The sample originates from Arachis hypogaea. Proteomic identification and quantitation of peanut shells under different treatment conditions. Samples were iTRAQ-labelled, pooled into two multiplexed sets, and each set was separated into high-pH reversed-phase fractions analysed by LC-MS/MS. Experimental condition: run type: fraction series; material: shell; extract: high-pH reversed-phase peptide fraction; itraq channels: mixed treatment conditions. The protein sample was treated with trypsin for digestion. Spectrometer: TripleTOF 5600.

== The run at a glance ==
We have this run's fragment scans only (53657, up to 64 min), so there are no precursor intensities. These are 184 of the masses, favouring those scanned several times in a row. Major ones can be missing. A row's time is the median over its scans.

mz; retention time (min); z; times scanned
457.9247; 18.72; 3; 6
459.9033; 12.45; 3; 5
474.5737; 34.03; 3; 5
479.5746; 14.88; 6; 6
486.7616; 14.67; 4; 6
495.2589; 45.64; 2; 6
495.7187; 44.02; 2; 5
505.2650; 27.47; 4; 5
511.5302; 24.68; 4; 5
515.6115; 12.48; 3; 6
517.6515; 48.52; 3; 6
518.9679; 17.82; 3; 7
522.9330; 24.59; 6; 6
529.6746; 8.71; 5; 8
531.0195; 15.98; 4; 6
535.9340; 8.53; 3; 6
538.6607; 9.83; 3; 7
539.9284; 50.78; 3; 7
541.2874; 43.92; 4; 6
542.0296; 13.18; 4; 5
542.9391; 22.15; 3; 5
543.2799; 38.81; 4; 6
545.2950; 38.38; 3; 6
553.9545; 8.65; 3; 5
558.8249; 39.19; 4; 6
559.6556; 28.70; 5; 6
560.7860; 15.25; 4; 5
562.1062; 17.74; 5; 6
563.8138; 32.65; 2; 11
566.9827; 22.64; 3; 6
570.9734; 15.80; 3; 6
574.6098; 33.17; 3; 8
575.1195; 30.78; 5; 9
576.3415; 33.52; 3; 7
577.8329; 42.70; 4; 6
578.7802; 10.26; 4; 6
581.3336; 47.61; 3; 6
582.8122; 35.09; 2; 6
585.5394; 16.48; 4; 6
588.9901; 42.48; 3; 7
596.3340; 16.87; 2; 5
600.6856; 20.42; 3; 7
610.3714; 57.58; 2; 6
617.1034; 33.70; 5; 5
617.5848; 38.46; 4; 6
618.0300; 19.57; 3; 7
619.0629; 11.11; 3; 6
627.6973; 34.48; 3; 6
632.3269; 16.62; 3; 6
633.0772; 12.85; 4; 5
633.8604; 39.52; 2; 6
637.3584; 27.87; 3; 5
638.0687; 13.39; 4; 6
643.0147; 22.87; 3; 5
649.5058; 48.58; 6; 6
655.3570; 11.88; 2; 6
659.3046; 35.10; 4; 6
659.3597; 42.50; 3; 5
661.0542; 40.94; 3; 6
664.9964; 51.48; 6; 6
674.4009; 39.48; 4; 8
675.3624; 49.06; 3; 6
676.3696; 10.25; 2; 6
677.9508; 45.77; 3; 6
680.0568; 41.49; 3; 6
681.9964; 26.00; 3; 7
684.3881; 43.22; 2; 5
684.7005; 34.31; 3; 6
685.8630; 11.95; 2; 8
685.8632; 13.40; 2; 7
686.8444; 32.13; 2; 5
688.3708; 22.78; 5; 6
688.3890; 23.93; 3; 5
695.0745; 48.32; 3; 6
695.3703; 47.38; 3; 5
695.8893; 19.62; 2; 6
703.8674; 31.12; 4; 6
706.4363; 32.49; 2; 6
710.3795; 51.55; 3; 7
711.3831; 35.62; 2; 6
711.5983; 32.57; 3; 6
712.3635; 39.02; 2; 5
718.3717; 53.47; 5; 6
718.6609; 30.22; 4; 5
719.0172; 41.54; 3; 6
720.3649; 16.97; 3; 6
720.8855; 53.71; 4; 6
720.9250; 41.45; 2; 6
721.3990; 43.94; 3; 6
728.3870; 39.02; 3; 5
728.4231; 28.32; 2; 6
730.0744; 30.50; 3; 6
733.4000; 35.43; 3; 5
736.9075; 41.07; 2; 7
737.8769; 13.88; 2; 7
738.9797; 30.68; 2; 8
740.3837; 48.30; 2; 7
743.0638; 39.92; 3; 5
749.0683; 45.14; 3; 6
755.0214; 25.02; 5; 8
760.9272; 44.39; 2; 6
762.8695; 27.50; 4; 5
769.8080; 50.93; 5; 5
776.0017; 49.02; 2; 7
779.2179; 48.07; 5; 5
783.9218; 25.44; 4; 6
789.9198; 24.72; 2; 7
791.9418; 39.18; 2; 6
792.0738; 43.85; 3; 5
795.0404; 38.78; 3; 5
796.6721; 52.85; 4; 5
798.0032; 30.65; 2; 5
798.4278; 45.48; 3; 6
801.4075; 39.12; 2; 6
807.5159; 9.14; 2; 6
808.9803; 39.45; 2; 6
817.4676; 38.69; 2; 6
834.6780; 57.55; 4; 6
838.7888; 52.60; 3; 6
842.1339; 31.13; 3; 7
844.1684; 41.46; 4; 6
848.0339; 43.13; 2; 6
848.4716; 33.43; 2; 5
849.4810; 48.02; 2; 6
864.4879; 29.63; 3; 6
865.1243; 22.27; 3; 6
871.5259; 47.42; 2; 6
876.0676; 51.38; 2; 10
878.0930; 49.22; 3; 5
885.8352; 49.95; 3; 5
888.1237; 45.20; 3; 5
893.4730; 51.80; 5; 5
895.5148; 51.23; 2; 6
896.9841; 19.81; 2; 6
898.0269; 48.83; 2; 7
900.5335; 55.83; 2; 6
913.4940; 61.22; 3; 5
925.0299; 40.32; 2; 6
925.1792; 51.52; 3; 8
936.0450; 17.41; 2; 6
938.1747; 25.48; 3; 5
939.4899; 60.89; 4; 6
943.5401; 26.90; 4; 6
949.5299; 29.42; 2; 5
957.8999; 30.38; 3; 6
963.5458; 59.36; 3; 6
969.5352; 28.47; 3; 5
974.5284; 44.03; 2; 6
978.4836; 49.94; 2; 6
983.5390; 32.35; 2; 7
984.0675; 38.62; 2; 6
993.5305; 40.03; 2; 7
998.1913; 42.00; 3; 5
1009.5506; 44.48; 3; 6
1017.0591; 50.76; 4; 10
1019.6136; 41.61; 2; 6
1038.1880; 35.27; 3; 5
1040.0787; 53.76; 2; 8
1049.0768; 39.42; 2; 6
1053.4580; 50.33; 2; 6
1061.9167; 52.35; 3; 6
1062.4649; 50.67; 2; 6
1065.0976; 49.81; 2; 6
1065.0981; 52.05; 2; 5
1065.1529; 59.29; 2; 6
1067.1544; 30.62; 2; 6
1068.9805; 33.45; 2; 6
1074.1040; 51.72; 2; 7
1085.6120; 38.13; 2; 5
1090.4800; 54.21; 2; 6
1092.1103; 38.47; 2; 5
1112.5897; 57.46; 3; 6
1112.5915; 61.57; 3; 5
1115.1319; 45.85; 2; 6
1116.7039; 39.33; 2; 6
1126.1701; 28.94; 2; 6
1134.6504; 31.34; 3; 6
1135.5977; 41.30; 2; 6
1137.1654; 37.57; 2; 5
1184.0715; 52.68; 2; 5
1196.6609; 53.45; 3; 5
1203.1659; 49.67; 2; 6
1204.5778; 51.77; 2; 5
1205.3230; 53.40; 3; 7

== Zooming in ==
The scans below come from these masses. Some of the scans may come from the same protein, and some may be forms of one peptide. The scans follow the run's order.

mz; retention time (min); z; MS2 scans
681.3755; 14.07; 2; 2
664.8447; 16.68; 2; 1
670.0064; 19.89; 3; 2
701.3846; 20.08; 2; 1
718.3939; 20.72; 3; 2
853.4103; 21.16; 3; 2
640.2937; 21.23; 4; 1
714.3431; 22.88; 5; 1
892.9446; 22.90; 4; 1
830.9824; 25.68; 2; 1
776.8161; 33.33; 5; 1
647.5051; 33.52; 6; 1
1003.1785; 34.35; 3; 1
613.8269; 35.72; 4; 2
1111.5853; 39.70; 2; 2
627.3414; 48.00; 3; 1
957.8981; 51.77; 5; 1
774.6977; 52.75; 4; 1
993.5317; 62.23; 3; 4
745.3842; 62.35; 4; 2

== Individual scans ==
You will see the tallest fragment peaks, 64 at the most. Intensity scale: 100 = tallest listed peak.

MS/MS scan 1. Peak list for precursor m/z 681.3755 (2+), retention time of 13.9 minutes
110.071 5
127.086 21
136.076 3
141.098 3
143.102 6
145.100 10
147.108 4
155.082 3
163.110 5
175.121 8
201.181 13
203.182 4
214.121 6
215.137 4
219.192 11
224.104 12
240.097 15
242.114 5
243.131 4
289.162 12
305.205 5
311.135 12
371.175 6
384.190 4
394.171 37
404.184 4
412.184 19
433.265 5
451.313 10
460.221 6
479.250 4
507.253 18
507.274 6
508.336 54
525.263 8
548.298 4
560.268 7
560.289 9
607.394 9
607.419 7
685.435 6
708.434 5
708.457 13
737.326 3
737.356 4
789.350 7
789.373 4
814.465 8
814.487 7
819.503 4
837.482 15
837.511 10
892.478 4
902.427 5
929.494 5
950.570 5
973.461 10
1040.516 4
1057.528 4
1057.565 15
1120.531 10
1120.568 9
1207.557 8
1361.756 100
Possible sequences:
1) (+304.21)-QDEGLVAGIR, probability 90%
Source protein: Serine hydroxymethyltransferase (Ahy_Scaffold1g107467, A0A444WW04)
Assignments: {"y1": 175.121, "b1": 433.265, "b2": 548.298, "y7": 685.435, "y8": 814.487, "y9": 929.494, "b8-NH3": 1057.565}

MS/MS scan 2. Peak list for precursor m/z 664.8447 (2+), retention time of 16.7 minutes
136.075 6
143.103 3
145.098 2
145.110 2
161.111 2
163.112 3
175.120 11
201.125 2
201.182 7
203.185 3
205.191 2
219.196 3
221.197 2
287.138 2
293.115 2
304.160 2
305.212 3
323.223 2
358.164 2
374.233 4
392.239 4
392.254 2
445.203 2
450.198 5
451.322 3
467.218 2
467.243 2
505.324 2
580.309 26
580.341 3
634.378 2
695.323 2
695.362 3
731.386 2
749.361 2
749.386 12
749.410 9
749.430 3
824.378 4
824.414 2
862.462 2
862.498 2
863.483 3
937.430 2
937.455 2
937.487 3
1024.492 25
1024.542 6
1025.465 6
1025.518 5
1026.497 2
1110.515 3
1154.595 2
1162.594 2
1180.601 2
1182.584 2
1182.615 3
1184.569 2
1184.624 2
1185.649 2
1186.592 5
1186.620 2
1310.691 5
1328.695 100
Possible sequences:
1) (+304.21)-SIEDIYER, probability 99%
Source protein: Methylenetetrahydrofolate reductase (Ahy_A01g003736, A0A445ETR1)
Assignments: {"imm(Y)": 136.075, "y1": 175.120, "y2-NH3": 287.138, "y2": 304.160, "intact tag": 305.212, "internal IED": 358.164, "b1": 392.239, "y3-NH3": 450.198, "y3": 467.218, "b2": 505.324, "y4": 580.309, "b3": 634.378, "y5": 695.323, "b4-H2O": 731.386, "b4": 749.410, "y6": 824.378, "b5": 862.498, "y7": 937.455, "b7": 1154.595, "precursor": 1328.695}

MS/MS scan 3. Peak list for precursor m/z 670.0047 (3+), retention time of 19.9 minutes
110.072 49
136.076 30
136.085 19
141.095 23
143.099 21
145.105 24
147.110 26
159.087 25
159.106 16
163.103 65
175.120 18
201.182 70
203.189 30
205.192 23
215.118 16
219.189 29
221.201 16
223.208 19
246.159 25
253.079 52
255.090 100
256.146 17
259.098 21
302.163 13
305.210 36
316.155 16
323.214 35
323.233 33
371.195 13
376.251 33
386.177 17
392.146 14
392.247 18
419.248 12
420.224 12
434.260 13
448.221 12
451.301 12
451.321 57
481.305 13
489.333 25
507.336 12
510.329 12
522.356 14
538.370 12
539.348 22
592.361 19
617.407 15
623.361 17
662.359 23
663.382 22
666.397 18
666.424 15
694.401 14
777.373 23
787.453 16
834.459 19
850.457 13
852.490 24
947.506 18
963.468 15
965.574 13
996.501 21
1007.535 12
Possible sequences:
1) (+304.21)-AIQESPDWN(+0.98)TLSDAR, probability 70%
Source protein: a variant or close relative of Serine hydroxymethyltransferase (Ahy_Scaffold1g107467, A0A444WW04), if the peptide is right
Assignments: {"y1": 175.120, "y2": 246.159, "b1": 376.251, "y4": 448.221, "b2": 489.333, "b3": 617.407, "y6": 662.359, "y7": 777.373, "y8": 963.468}

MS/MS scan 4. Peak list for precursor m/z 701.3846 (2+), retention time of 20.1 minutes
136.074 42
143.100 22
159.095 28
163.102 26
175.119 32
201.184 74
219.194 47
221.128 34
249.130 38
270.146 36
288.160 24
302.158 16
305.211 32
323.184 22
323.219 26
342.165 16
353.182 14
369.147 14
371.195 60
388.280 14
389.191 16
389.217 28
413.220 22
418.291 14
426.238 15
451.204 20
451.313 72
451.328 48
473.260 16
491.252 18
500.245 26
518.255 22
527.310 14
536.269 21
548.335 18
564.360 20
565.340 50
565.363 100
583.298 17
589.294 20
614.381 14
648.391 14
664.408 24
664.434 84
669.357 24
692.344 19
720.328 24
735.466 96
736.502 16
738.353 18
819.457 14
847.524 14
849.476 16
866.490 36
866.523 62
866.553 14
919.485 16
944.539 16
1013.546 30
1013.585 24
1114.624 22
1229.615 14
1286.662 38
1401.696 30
Possible sequences:
1) SSLTFMAVNK(+304.21), probability 99%
Source protein: Methylenetetrahydrofolate reductase (Ahy_A01g003736, A0A445ETR1)
Assignments: {"b3-H2O": 270.146, "b3": 288.160, "intact tag": 305.211, "b4-H2O": 371.195, "internal TFMA": 451.204, "y1": 451.313, "b5-H2O": 518.255, "b5": 536.269, "y2-NH3": 548.335, "y2": 565.363, "y3": 664.434, "b7-H2O": 720.328, "y4": 735.466, "b7": 738.353, "y5-NH3": 849.476, "y5": 866.523, "y6": 1013.585, "y7": 1114.624}

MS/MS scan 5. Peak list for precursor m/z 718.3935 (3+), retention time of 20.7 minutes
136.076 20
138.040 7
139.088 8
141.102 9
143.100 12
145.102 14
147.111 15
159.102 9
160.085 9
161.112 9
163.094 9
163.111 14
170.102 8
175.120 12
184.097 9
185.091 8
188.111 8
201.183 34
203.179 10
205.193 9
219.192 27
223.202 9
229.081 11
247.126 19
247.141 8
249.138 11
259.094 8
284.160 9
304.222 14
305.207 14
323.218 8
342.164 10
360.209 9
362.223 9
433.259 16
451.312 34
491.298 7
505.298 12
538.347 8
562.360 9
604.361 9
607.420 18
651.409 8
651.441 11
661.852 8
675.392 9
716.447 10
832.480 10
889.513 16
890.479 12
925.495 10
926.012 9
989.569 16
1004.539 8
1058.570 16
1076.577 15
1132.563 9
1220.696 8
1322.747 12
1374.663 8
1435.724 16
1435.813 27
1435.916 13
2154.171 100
Possible sequences:
1) (+304.21)-EAVLNGVSLEDDK(+304.21)R, probability 90%
Source protein: Serine hydroxymethyltransferase (Ahy_Scaffold1g107467, A0A444WW04)
Assignments: {"y1": 175.120, "b2": 505.298, "b3": 604.361, "y2": 607.420, "y9++": 661.852, "y9": 1322.747}

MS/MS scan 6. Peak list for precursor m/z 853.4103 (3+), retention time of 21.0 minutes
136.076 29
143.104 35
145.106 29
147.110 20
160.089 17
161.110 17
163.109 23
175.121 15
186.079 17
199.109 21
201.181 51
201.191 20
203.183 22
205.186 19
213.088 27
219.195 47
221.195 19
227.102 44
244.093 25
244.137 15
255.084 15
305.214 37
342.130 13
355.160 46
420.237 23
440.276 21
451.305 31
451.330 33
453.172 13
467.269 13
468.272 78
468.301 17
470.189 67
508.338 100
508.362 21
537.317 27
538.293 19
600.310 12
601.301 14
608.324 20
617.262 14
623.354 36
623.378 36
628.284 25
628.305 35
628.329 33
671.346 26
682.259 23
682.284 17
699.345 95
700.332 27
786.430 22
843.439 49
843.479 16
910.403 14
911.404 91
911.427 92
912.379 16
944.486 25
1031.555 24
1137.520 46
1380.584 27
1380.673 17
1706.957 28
Possible sequences:
1) (+304.21)-YC(+57.02)APDPEQDFSTGYDGK(+304.21), probability 99%
Source protein: EGF-like domain-containing protein (Ahy_A09g042227, A0A445BF67)
Assignments: {"imm(Y)": 136.076, "intact tag": 305.214, "internal DPE": 342.130, "internal PEQ": 355.160, "a1": 440.276, "b1": 468.272, "internal DPEQ": 470.189, "y2": 508.338, "a2": 600.310, "y3": 623.378, "b2": 628.305, "a3": 671.346, "b3": 699.345, "y4": 786.430, "y5": 843.439, "b5": 911.427, "y6": 944.486, "b7": 1137.520, "b9": 1380.584}

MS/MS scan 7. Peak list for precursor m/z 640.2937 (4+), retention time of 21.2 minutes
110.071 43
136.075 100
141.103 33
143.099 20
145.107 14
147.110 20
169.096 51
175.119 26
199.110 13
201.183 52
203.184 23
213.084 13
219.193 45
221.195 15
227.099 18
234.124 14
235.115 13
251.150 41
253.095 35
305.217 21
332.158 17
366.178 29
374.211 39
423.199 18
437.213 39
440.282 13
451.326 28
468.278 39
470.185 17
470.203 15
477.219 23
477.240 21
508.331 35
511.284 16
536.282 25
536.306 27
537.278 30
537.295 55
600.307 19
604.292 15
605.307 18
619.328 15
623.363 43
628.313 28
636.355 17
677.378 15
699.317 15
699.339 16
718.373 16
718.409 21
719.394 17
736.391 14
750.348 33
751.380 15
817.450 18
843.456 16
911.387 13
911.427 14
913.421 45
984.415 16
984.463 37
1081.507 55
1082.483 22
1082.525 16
The same neutral mass as scan 6, at another charge and at about the same time. Recurring here: scan 6's b1, b2, b3, b5, y2, y3 and y5.
Possible sequences:
1) (+304.21)-YC(+57.02)APDPEQDFSTGYDGK(+304.21), probability 99%
Source protein: EGF-like domain-containing protein (Ahy_A09g042227, A0A445BF67)
Assignments: {"imm(Y)": 136.075, "a1": 440.282, "y1": 451.326, "b1": 468.278, "y2": 508.331, "a2": 600.307, "y3": 623.363, "b2": 628.313, "b3": 699.339, "y5": 843.456, "b5": 911.427}

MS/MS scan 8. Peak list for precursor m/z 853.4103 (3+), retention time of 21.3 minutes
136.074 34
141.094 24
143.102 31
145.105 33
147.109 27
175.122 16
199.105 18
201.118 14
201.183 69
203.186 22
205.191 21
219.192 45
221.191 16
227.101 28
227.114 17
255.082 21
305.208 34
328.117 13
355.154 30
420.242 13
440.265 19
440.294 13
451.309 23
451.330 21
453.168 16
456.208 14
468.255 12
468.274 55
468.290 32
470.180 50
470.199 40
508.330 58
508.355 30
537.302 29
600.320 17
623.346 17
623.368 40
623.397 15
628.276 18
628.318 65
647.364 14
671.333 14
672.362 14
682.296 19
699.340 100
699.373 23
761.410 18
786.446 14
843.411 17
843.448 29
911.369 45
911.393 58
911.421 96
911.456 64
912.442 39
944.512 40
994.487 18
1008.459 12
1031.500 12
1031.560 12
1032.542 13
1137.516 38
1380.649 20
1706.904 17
Same precursor as scan 6 and at about the same time. The peaks in common include that scan's b1, b2, b3, b5, b7, y2, y3 and y5.
Possible sequences:
1) (+304.21)-YC(+57.02)APDPEQDFSTGYDGK(+304.21), probability 99%
Source protein: EGF-like domain-containing protein (Ahy_A09g042227, A0A445BF67)
Assignments: {"imm(Y)": 136.074, "y1": 451.309, "b1": 468.274, "y2": 508.330, "a2": 600.320, "y3": 623.368, "b2": 628.318, "b3": 699.340, "y5": 843.448, "b5": 911.421, "y6": 944.512, "b6": 1008.459, "b7": 1137.516}

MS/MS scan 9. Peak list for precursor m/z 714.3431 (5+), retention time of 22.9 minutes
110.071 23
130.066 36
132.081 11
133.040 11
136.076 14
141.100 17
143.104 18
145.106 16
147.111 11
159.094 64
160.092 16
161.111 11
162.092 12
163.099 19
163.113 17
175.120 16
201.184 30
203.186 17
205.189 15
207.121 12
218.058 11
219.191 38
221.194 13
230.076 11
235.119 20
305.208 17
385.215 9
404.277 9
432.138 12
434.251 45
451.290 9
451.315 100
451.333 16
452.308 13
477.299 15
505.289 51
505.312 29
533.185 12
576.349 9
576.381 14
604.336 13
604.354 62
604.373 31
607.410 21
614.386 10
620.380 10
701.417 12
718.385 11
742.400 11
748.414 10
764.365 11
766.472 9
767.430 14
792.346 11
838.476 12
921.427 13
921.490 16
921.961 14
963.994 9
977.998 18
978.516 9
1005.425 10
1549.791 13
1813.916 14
Possible sequences:
1) (+304.21)-EAVPHPDDRVEYELWTNSNDEC(+57.02)GVK(+304.21), probability 90%
Source protein: EGF-like domain-containing protein (Ahy_A09g042227, A0A445BF67)
Assignments: {"imm(H)": 110.071, "imm(Y)": 136.076, "imm(W)": 159.094, "internal RVE": 385.215, "b1": 434.251, "y1": 451.315, "a2": 477.299, "b2": 505.289, "b3": 604.354, "y3": 607.410, "b4": 701.417, "y4": 767.430, "b5": 838.476, "b14++": 977.998, "b11": 1549.791}

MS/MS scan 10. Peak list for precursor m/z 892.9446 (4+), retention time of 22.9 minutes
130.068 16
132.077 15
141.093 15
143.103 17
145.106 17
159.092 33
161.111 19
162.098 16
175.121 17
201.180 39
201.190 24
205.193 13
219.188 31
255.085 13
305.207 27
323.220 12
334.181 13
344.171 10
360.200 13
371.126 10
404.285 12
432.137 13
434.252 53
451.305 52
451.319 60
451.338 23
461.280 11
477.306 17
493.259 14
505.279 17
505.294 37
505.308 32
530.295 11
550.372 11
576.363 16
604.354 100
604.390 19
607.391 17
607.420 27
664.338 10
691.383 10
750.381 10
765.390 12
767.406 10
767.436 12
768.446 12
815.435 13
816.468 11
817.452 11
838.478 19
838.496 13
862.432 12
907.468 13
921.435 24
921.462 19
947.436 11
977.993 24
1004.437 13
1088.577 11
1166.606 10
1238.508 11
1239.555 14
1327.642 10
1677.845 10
Possible sequences:
1) (+304.21)-EAVPHPDDRVEYELWTNSNDEC(+57.02)GVK(+304.21) isolated at M+1, probability 65%
2) (+304.21)-EAVPHPDDRVEYELWTN(+0.98)SNDEC(+57.02)GVK(+304.21), probability 15%
3) (+304.21)-EAVPHPDDRVEYELWTNSN(+0.98)DEC(+57.02)GVK(+304.21), probability 15%
Source protein: EGF-like domain-containing protein (Ahy_A09g042227, A0A445BF67)
Assignments for the leading candidate: {"imm(W)": 159.092, "b1": 434.252, "y1": 451.319, "a2": 477.306, "b2": 505.294, "a3": 576.363, "b3": 604.354, "y4": 767.436, "y4 13C": 768.446, "b5": 838.478, "b13++": 921.462, "b14++": 977.993, "b20-H2O++": 1327.642}

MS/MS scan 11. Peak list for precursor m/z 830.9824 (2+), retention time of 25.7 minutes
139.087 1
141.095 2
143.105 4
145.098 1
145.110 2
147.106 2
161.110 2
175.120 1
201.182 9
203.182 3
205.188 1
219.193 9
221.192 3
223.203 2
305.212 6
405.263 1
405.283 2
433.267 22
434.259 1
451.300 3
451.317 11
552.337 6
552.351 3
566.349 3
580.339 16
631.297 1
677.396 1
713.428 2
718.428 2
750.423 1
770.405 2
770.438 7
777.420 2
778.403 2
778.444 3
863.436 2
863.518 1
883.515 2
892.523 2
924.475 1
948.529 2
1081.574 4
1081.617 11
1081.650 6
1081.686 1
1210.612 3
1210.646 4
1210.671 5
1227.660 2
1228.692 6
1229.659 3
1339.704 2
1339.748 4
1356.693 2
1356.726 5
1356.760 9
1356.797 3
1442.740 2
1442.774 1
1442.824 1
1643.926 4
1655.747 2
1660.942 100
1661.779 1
Possible sequences:
1) (+304.21)-QFPTIGFDK(+304.21), probability 99%
Source protein: Serine hydroxymethyltransferase (Ahy_Scaffold1g107467, A0A444WW04)
Assignments: {"intact tag": 305.212, "a1": 405.283, "b1": 433.267, "y1": 451.317, "a2": 552.351, "y2": 566.349, "b2": 580.339, "b3": 677.396, "y4": 770.438, "b4": 778.444, "y5": 883.515, "b6": 948.529, "y7": 1081.617, "b8": 1210.646, "y8-H2O": 1210.671, "y8": 1228.692}

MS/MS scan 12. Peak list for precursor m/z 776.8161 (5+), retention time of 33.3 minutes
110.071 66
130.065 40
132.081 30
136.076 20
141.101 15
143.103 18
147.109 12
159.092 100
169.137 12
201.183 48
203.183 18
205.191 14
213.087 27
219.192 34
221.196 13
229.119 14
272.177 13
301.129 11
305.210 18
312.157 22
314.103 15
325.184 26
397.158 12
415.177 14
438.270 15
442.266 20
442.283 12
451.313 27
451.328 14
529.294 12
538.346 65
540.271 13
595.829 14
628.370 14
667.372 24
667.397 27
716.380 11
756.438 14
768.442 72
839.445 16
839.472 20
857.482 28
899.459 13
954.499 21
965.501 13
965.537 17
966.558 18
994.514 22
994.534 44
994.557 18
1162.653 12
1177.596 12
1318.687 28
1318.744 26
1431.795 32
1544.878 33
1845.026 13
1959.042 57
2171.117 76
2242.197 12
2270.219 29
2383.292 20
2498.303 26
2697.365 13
Possible sequences:
1) (+304.21)-HSVGATHPVQLIHYNPDVLDESVLWTESK(+304.21), probability 99%
Source protein: Ricin B lectin domain-containing protein (Ahy_B06g084328, A0A444YRM3)
Assignments: {"imm(H)": 110.071, "imm(Y)": 136.076, "imm(W)": 159.092, "internal PD": 213.087, "internal LD": 229.119, "internal HY": 301.129, "intact tag": 305.210, "internal PVQ": 325.184, "internal PVQL": 438.270, "b1": 442.266, "y1": 451.313, "b2": 529.294, "y2": 538.346, "b9++": 595.829, "b3": 628.370, "b4-H2O": 667.372, "y3": 667.397, "b5": 756.438, "y4": 768.442, "b6-H2O": 839.472, "b6": 857.482, "b7": 994.534, "b11": 1431.795, "b12": 1544.878, "b14": 1845.026, "b15": 1959.042, "b17": 2171.117, "a18": 2242.197, "b18": 2270.219, "b19": 2383.292, "b20": 2498.303, "b22-NH3": 2697.365}

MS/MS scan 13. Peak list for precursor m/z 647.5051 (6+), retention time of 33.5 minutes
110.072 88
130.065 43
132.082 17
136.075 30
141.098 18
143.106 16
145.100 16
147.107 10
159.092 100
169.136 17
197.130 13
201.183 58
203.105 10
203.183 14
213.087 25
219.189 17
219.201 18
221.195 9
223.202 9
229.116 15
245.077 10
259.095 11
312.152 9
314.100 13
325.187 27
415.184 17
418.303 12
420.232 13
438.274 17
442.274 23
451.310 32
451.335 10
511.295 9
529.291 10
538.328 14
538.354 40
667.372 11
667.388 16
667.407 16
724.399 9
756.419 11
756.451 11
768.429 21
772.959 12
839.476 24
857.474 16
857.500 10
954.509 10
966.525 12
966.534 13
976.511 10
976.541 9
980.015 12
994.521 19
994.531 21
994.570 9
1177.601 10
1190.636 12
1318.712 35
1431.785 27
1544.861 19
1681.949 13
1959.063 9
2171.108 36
The same neutral mass as scan 12, at another charge and at about the same time. Shared peaks include scan 12's b11, b12, b15, b17, y1, y2, y3 and y4.
Possible sequences:
1) (+304.21)-HSVGATHPVQLIHYNPDVLDESVLWTESK(+304.21), probability 99%
Source protein: Ricin B lectin domain-containing protein (Ahy_B06g084328, A0A444YRM3)
Assignments: {"imm(H)": 110.072, "imm(Y)": 136.075, "imm(W)": 159.092, "internal PD": 213.087, "internal LD": 229.116, "internal DE": 245.077, "internal PDV": 312.152, "y3-H2O++": 325.187, "b6-H2O++": 420.232, "b1": 442.274, "y1": 451.310, "b2-H2O": 511.295, "b2": 529.291, "y2": 538.354, "b4-H2O": 667.372, "y3": 667.388, "b5": 756.419, "y4": 768.429, "b12++": 772.959, "b6-H2O": 839.476, "b6": 857.474, "y5": 954.509, "a7": 966.534, "b7-H2O": 976.541, "b15++": 980.015, "b7": 994.531, "b9": 1190.636, "b10": 1318.712, "b11": 1431.785, "b12": 1544.861, "b13": 1681.949, "b15": 1959.063, "b17": 2171.108}

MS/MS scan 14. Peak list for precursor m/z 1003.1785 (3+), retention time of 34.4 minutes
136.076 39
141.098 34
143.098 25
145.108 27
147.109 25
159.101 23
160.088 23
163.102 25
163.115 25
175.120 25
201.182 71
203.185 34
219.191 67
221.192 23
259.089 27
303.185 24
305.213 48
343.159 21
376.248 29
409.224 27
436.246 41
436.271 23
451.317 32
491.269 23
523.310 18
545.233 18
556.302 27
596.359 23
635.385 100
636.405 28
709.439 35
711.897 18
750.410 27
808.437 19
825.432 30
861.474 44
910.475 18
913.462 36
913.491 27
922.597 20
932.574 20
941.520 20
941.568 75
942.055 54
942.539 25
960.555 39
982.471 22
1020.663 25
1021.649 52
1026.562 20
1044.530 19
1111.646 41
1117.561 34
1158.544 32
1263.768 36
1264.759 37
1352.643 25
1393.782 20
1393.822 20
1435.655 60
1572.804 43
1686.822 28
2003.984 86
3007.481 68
Possible sequences:
1) (+304.21)-MK(+304.21)QDMQSDNYNMYDLIAYR, probability 99%
Source protein: glutamine--tRNA ligase (Ahy_B09g099860, A0A444XUY1)
Assignments: {"imm(Y)": 136.076, "y1": 175.120, "intact tag": 305.213, "y3": 409.224, "b1": 436.246, "y5": 635.385, "y6": 750.410, "y7": 913.491, "b11++": 982.471, "y8": 1044.530, "b4": 1111.646, "y9": 1158.544, "y11": 1435.655, "b8": 1572.804, "b9": 1686.822}

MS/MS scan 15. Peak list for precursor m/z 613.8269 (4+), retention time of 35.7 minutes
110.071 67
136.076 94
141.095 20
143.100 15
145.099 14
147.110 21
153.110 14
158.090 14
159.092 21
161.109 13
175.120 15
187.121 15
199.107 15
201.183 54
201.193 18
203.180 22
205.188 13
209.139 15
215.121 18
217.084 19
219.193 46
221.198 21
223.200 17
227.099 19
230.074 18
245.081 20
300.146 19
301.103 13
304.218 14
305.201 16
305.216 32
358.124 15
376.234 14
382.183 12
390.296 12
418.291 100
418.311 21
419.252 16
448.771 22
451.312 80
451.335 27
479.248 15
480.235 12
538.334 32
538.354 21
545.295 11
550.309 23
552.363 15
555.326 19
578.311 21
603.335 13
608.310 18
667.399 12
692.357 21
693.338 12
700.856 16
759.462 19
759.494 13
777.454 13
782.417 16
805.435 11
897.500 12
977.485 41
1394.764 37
Possible sequences:
1) (+304.21)-IPPFHVNIGDIYDESK(+304.21), probability 99%
Source protein: rRNA biogenesis protein RRP5 (Ahy_A02g004987, A0A445E5L4)
Assignments: {"imm(H)": 110.071, "imm(Y)": 136.076, "internal PFH": 382.183, "a1": 390.296, "b1": 418.291, "b5++": 448.771, "y1": 451.312, "y2": 538.354, "b7++": 555.326, "internal PPFHV": 578.311, "y3": 667.399, "b4": 759.462, "y4": 782.417, "b10": 1394.764}

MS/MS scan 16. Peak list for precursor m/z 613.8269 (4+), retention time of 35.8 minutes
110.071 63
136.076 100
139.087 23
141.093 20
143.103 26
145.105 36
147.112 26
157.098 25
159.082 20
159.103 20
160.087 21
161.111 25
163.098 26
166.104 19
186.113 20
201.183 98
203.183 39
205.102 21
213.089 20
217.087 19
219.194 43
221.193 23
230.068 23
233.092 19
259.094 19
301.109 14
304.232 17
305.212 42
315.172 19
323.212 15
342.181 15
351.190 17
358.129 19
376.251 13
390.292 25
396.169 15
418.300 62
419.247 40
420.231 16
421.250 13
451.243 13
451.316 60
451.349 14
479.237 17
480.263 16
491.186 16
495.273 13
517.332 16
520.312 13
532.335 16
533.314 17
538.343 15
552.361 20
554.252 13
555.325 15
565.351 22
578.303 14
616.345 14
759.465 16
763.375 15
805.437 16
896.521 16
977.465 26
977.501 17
Same precursor as scan 15 and at about the same time. Shared peaks include that scan's b1, b4, b7++, y1 and y2.
Possible sequences:
1) (+304.21)-IPPFHVNIGDIYDESK(+304.21), probability 90%
Source protein: rRNA biogenesis protein RRP5 (Ahy_A02g004987, A0A445E5L4)
Assignments: {"imm(H)": 110.071, "imm(Y)": 136.076, "intact tag": 305.212, "internal PPF": 342.181, "a1": 390.292, "b1": 418.300, "y1": 451.316, "internal PPFH": 479.237, "y2": 538.343, "b7++": 555.325, "y7-H2O++": 578.303, "b4": 759.465, "b5": 896.521}

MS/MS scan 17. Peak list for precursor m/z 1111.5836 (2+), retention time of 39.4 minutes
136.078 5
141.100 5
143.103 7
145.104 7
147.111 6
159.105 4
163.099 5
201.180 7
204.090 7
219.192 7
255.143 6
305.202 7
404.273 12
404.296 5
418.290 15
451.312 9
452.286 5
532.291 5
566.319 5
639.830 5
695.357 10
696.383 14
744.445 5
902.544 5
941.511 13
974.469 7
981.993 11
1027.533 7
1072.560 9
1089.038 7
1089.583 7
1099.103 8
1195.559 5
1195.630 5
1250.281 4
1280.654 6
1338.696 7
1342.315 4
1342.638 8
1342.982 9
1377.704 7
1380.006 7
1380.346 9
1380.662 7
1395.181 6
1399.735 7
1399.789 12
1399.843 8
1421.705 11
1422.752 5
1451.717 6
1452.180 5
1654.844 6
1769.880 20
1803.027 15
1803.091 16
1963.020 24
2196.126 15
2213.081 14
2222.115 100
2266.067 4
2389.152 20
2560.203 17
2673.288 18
Possible sequences: none found

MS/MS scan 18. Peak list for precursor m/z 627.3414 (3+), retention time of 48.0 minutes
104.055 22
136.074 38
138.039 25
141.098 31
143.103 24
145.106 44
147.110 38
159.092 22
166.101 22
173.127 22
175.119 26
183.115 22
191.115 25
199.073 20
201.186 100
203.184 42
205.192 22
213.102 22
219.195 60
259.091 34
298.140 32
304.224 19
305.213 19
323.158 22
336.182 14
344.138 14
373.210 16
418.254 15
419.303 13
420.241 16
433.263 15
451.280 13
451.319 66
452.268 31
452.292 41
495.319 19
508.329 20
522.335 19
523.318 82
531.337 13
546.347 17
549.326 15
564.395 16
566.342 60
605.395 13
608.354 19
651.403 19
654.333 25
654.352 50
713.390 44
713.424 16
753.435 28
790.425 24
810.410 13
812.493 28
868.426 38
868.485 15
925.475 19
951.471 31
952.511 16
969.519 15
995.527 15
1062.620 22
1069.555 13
Possible sequences:
1) (+304.21)-FAMVDTVVFDK(+304.21), probability 99%
Source protein: HMA domain-containing protein (Ahy_A03g010565, A0A445DML3)
Assignments: {"imm(M)": 104.055, "intact tag": 305.213, "y1": 451.319, "b1": 452.292, "a2": 495.319, "b2": 523.318, "y2-NH3": 549.326, "y2": 566.342, "b3": 654.352, "y3": 713.424, "b4": 753.435, "y4": 812.493, "b6": 969.519}

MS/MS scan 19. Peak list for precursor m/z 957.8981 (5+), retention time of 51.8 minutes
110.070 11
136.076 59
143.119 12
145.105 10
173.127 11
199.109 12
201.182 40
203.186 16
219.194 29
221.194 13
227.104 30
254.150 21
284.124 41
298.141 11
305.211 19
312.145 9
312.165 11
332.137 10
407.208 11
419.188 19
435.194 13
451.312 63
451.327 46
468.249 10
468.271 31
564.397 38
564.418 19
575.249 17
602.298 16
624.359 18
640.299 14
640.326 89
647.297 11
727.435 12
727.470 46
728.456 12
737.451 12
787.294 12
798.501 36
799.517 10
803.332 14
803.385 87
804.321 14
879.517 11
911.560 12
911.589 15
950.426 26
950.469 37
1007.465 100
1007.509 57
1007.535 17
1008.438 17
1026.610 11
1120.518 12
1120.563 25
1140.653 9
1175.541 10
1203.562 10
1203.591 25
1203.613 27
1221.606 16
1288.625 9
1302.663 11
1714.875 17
Possible sequences:
1) (+304.21)-YGDYFGITVAGYPEAHPDVIGSDGLATPEGYQNDLAYLK(+304.21), probability 90%
Source protein: Methylenetetrahydrofolate reductase (Ahy_A01g003736, A0A445ETR1)
Assignments: {"imm(H)": 110.070, "imm(Y)": 136.076, "internal PE": 227.104, "internal PEG": 284.124, "internal PEA": 298.141, "intact tag": 305.211, "internal PEAH": 435.194, "y1": 451.312, "b1": 468.271, "y2": 564.397, "b3": 640.326, "y3": 727.470, "y4": 798.501, "b4": 803.385, "y5": 911.589, "b5": 950.469, "b6": 1007.465, "y6": 1026.610, "b18-H2O++": 1120.518, "b7": 1120.563, "y7": 1140.653, "b8-H2O": 1203.591, "b8": 1221.606, "b9-H2O": 1302.663, "y12": 1714.875}

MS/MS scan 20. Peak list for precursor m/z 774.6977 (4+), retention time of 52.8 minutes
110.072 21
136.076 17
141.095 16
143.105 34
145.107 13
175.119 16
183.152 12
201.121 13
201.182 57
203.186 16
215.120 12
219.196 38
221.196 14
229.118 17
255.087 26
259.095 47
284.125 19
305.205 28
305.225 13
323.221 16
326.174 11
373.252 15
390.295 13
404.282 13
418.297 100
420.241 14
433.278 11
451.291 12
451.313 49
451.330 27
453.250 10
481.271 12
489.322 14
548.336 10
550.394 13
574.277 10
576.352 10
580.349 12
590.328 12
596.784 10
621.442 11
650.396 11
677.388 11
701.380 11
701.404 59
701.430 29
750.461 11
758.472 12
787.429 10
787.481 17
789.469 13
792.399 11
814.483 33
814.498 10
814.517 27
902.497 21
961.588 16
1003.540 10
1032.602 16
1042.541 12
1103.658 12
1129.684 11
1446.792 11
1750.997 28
Possible sequences:
1) (+304.21)-IPADIFAALEPIK(+304.21)DNEEAVK(+304.21), probability 90%
Source protein: Methylenetetrahydrofolate reductase (Ahy_A01g003736, A0A445ETR1)
Assignments: {"internal PAD": 284.125, "a1": 390.295, "b1": 418.297, "y1": 451.313, "y2": 550.394, "b4": 701.404, "y4": 750.461, "internal PIK(+304.21)D": 758.472, "b5": 814.498, "b7": 1032.602, "b8": 1103.658, "y10": 1750.997}

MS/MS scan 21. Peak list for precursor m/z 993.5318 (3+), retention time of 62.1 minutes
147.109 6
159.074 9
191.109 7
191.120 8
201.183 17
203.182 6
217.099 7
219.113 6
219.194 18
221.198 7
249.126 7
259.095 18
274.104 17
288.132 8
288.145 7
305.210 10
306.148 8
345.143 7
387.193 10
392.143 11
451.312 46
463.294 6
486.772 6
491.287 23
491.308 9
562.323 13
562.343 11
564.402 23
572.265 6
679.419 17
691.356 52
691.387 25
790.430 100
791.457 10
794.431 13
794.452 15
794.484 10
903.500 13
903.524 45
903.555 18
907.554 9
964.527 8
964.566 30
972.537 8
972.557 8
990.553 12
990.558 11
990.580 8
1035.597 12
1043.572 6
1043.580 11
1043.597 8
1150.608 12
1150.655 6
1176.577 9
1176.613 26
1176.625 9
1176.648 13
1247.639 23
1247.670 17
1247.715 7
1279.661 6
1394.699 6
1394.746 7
Possible sequences:
1) (+304.21)-WAEVLSADAFSAFEDAGLDDIK(+304.21), probability 99%
Source protein: a variant or close relative of Serine hydroxymethyltransferase (Ahy_Scaffold1g107467, A0A444WW04)
Assignments: {"internal SA": 159.074, "internal AF": 219.113, "internal SAD": 274.104, "intact tag": 305.210, "internal SADA": 345.143, "internal FED": 392.143, "y1": 451.312, "a1": 463.294, "b1": 491.287, "b2": 562.323, "y2": 564.402, "y3": 679.419, "b4": 790.430, "y4": 794.452, "b5": 903.524, "y5": 907.554, "y6": 964.566, "b6-H2O": 972.537, "b6": 990.558, "y7": 1035.597, "b7-H2O": 1043.580, "y8": 1150.608, "b8": 1176.625, "b9": 1247.670, "y9": 1279.661, "b10": 1394.746}

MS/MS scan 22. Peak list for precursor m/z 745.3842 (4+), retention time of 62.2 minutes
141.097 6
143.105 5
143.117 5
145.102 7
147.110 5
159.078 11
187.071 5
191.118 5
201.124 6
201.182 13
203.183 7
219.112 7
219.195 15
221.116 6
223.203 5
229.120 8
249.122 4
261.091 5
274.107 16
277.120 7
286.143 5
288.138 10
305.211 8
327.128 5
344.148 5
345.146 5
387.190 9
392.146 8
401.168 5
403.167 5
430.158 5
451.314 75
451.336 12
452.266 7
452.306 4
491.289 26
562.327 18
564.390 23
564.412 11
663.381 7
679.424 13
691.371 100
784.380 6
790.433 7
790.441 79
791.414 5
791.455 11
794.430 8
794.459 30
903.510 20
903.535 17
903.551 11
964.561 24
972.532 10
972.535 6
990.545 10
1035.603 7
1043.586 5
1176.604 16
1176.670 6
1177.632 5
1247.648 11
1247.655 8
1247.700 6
The same neutral mass as scan 21, at another charge and at about the same time. The peaks in common include scan 21's b8, b9, y1, y2, y3, y4, y6 and y7.
Possible sequences:
1) (+304.21)-WAEVLSADAFSAFEDAGLDDIK(+304.21), probability 99%
Source protein: a variant or close relative of Serine hydroxymethyltransferase (Ahy_Scaffold1g107467, A0A444WW04)
Assignments: {"internal AD": 187.071, "internal AF-CO": 191.118, "internal LS": 201.124, "internal AF": 219.112, "internal EV": 229.120, "internal FE-CO": 249.122, "internal FE": 277.120, "intact tag": 305.211, "internal FED": 392.146, "internal GLDD": 401.168, "y1": 451.314, "b1": 491.289, "b2": 562.327, "y2": 564.412, "a3": 663.381, "y3": 679.424, "b3": 691.371, "y12-NH3++": 784.380, "b4": 790.441, "y4": 794.459, "b5": 903.535, "y6": 964.561, "b6-H2O": 972.535, "b6": 990.545, "y7": 1035.603, "b7-H2O": 1043.586, "b8": 1176.604, "b9": 1247.655}

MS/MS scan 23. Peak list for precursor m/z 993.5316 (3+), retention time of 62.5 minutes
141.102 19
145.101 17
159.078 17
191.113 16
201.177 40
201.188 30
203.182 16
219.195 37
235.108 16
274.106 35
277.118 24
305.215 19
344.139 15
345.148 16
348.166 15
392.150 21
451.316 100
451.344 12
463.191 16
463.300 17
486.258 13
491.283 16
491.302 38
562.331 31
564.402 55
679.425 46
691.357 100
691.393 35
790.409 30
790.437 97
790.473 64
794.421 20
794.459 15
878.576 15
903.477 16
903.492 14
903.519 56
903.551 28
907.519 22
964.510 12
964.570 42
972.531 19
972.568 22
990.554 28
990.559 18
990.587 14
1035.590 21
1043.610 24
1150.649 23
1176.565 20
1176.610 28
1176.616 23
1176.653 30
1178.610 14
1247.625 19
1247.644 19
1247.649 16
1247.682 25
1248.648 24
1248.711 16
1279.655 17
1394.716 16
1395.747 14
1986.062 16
The same precursor as scan 21 and at about the same time. Shared peaks include scan 21's b10, y1, y2, y3, y4, y6, y7 and y9.
Possible sequences:
1) (+304.21)-WAEVLSADAFSAFEDAGLDDIK(+304.21), probability 99%
Source protein: a variant or close relative of Serine hydroxymethyltransferase (Ahy_Scaffold1g107467, A0A444WW04)
Assignments: {"y1": 451.316, "a1": 463.300, "b1": 491.283, "b2": 562.331, "y2": 564.402, "y3": 679.425, "b4": 790.437, "y4": 794.459, "b5": 903.519, "y6": 964.570, "b6-H2O": 972.531, "b6": 990.554, "y7": 1035.590, "b8": 1176.616, "b9": 1247.649, "y9": 1279.655, "b10": 1394.716}

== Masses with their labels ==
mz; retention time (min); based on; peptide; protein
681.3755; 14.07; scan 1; (+304.21)-QDEGLVAGIR; Serine hydroxymethyltransferase (A0A444WW04)
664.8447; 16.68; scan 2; (+304.21)-SIEDIYER; Methylenetetrahydrofolate reductase (A0A445ETR1)
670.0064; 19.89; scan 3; (+304.21)-AIQESPDWN(+0.98)TLSDAR (uncertain); a variant or close relative of Serine hydroxymethyltransferase (A0A444WW04), if the peptide is right
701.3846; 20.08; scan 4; SSLTFMAVNK(+304.21); Methylenetetrahydrofolate reductase (A0A445ETR1)
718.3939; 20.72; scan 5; (+304.21)-EAVLNGVSLEDDK(+304.21)R; Serine hydroxymethyltransferase (A0A444WW04)
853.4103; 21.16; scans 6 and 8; (+304.21)-YC(+57.02)APDPEQDFSTGYDGK(+304.21); EGF-like domain-containing protein (A0A445BF67)
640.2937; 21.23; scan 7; (+304.21)-YC(+57.02)APDPEQDFSTGYDGK(+304.21); EGF-like domain-containing protein (A0A445BF67)
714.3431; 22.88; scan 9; (+304.21)-EAVPHPDDRVEYELWTNSNDEC(+57.02)GVK(+304.21); EGF-like domain-containing protein (A0A445BF67)
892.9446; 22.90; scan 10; (+304.21)-EAVPHPDDRVEYELWTNSNDEC(+57.02)GVK(+304.21) isolated at M+1 (uncertain); EGF-like domain-containing protein (A0A445BF67)
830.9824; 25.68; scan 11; (+304.21)-QFPTIGFDK(+304.21); Serine hydroxymethyltransferase (A0A444WW04)
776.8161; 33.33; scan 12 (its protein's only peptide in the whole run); (+304.21)-HSVGATHPVQLIHYNPDVLDESVLWTESK(+304.21); Ricin B lectin domain-containing protein (A0A444YRM3) (rests on one peptide)
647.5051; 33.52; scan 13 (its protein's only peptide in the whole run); (+304.21)-HSVGATHPVQLIHYNPDVLDESVLWTESK(+304.21); Ricin B lectin domain-containing protein (A0A444YRM3) (rests on one peptide)
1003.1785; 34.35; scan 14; (+304.21)-MK(+304.21)QDMQSDNYNMYDLIAYR; glutamine--tRNA ligase (A0A444XUY1)
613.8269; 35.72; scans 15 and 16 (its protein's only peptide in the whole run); (+304.21)-IPPFHVNIGDIYDESK(+304.21); rRNA biogenesis protein RRP5 (A0A445E5L4) (rests on one peptide)
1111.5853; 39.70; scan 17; unlabelled; -
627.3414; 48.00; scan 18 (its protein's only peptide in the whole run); (+304.21)-FAMVDTVVFDK(+304.21); HMA domain-containing protein (A0A445DML3) (rests on one peptide)
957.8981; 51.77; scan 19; (+304.21)-YGDYFGITVAGYPEAHPDVIGSDGLATPEGYQNDLAYLK(+304.21); Methylenetetrahydrofolate reductase (A0A445ETR1)
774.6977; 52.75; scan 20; (+304.21)-IPADIFAALEPIK(+304.21)DNEEAVK(+304.21); Methylenetetrahydrofolate reductase (A0A445ETR1)
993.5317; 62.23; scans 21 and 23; (+304.21)-WAEVLSADAFSAFEDAGLDDIK(+304.21); a variant or close relative of Serine hydroxymethyltransferase (A0A444WW04)
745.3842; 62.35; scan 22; (+304.21)-WAEVLSADAFSAFEDAGLDDIK(+304.21); a variant or close relative of Serine hydroxymethyltransferase (A0A444WW04)

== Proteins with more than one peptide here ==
- Scans 1, 5, 11, 21, 22 and 23: 4 peptides of Serine hydroxymethyltransferase (Ahy_Scaffold1g107467, A0A444WW04) or of its close relatives. Scan 3 may belong here too.
- Scans 2, 4, 19 and 20: 4 peptides of Methylenetetrahydrofolate reductase (Ahy_A01g003736, A0A445ETR1). These scans cover residues 144-182, 243-262, 392-399 and 492-501 of its 596 residues.
- Scans 6, 7, 8, 9 and 10: 2 peptides of EGF-like domain-containing protein (Ahy_A09g042227, A0A445BF67). These scans cover residues 184-208 and 263-279 of its 652 residues.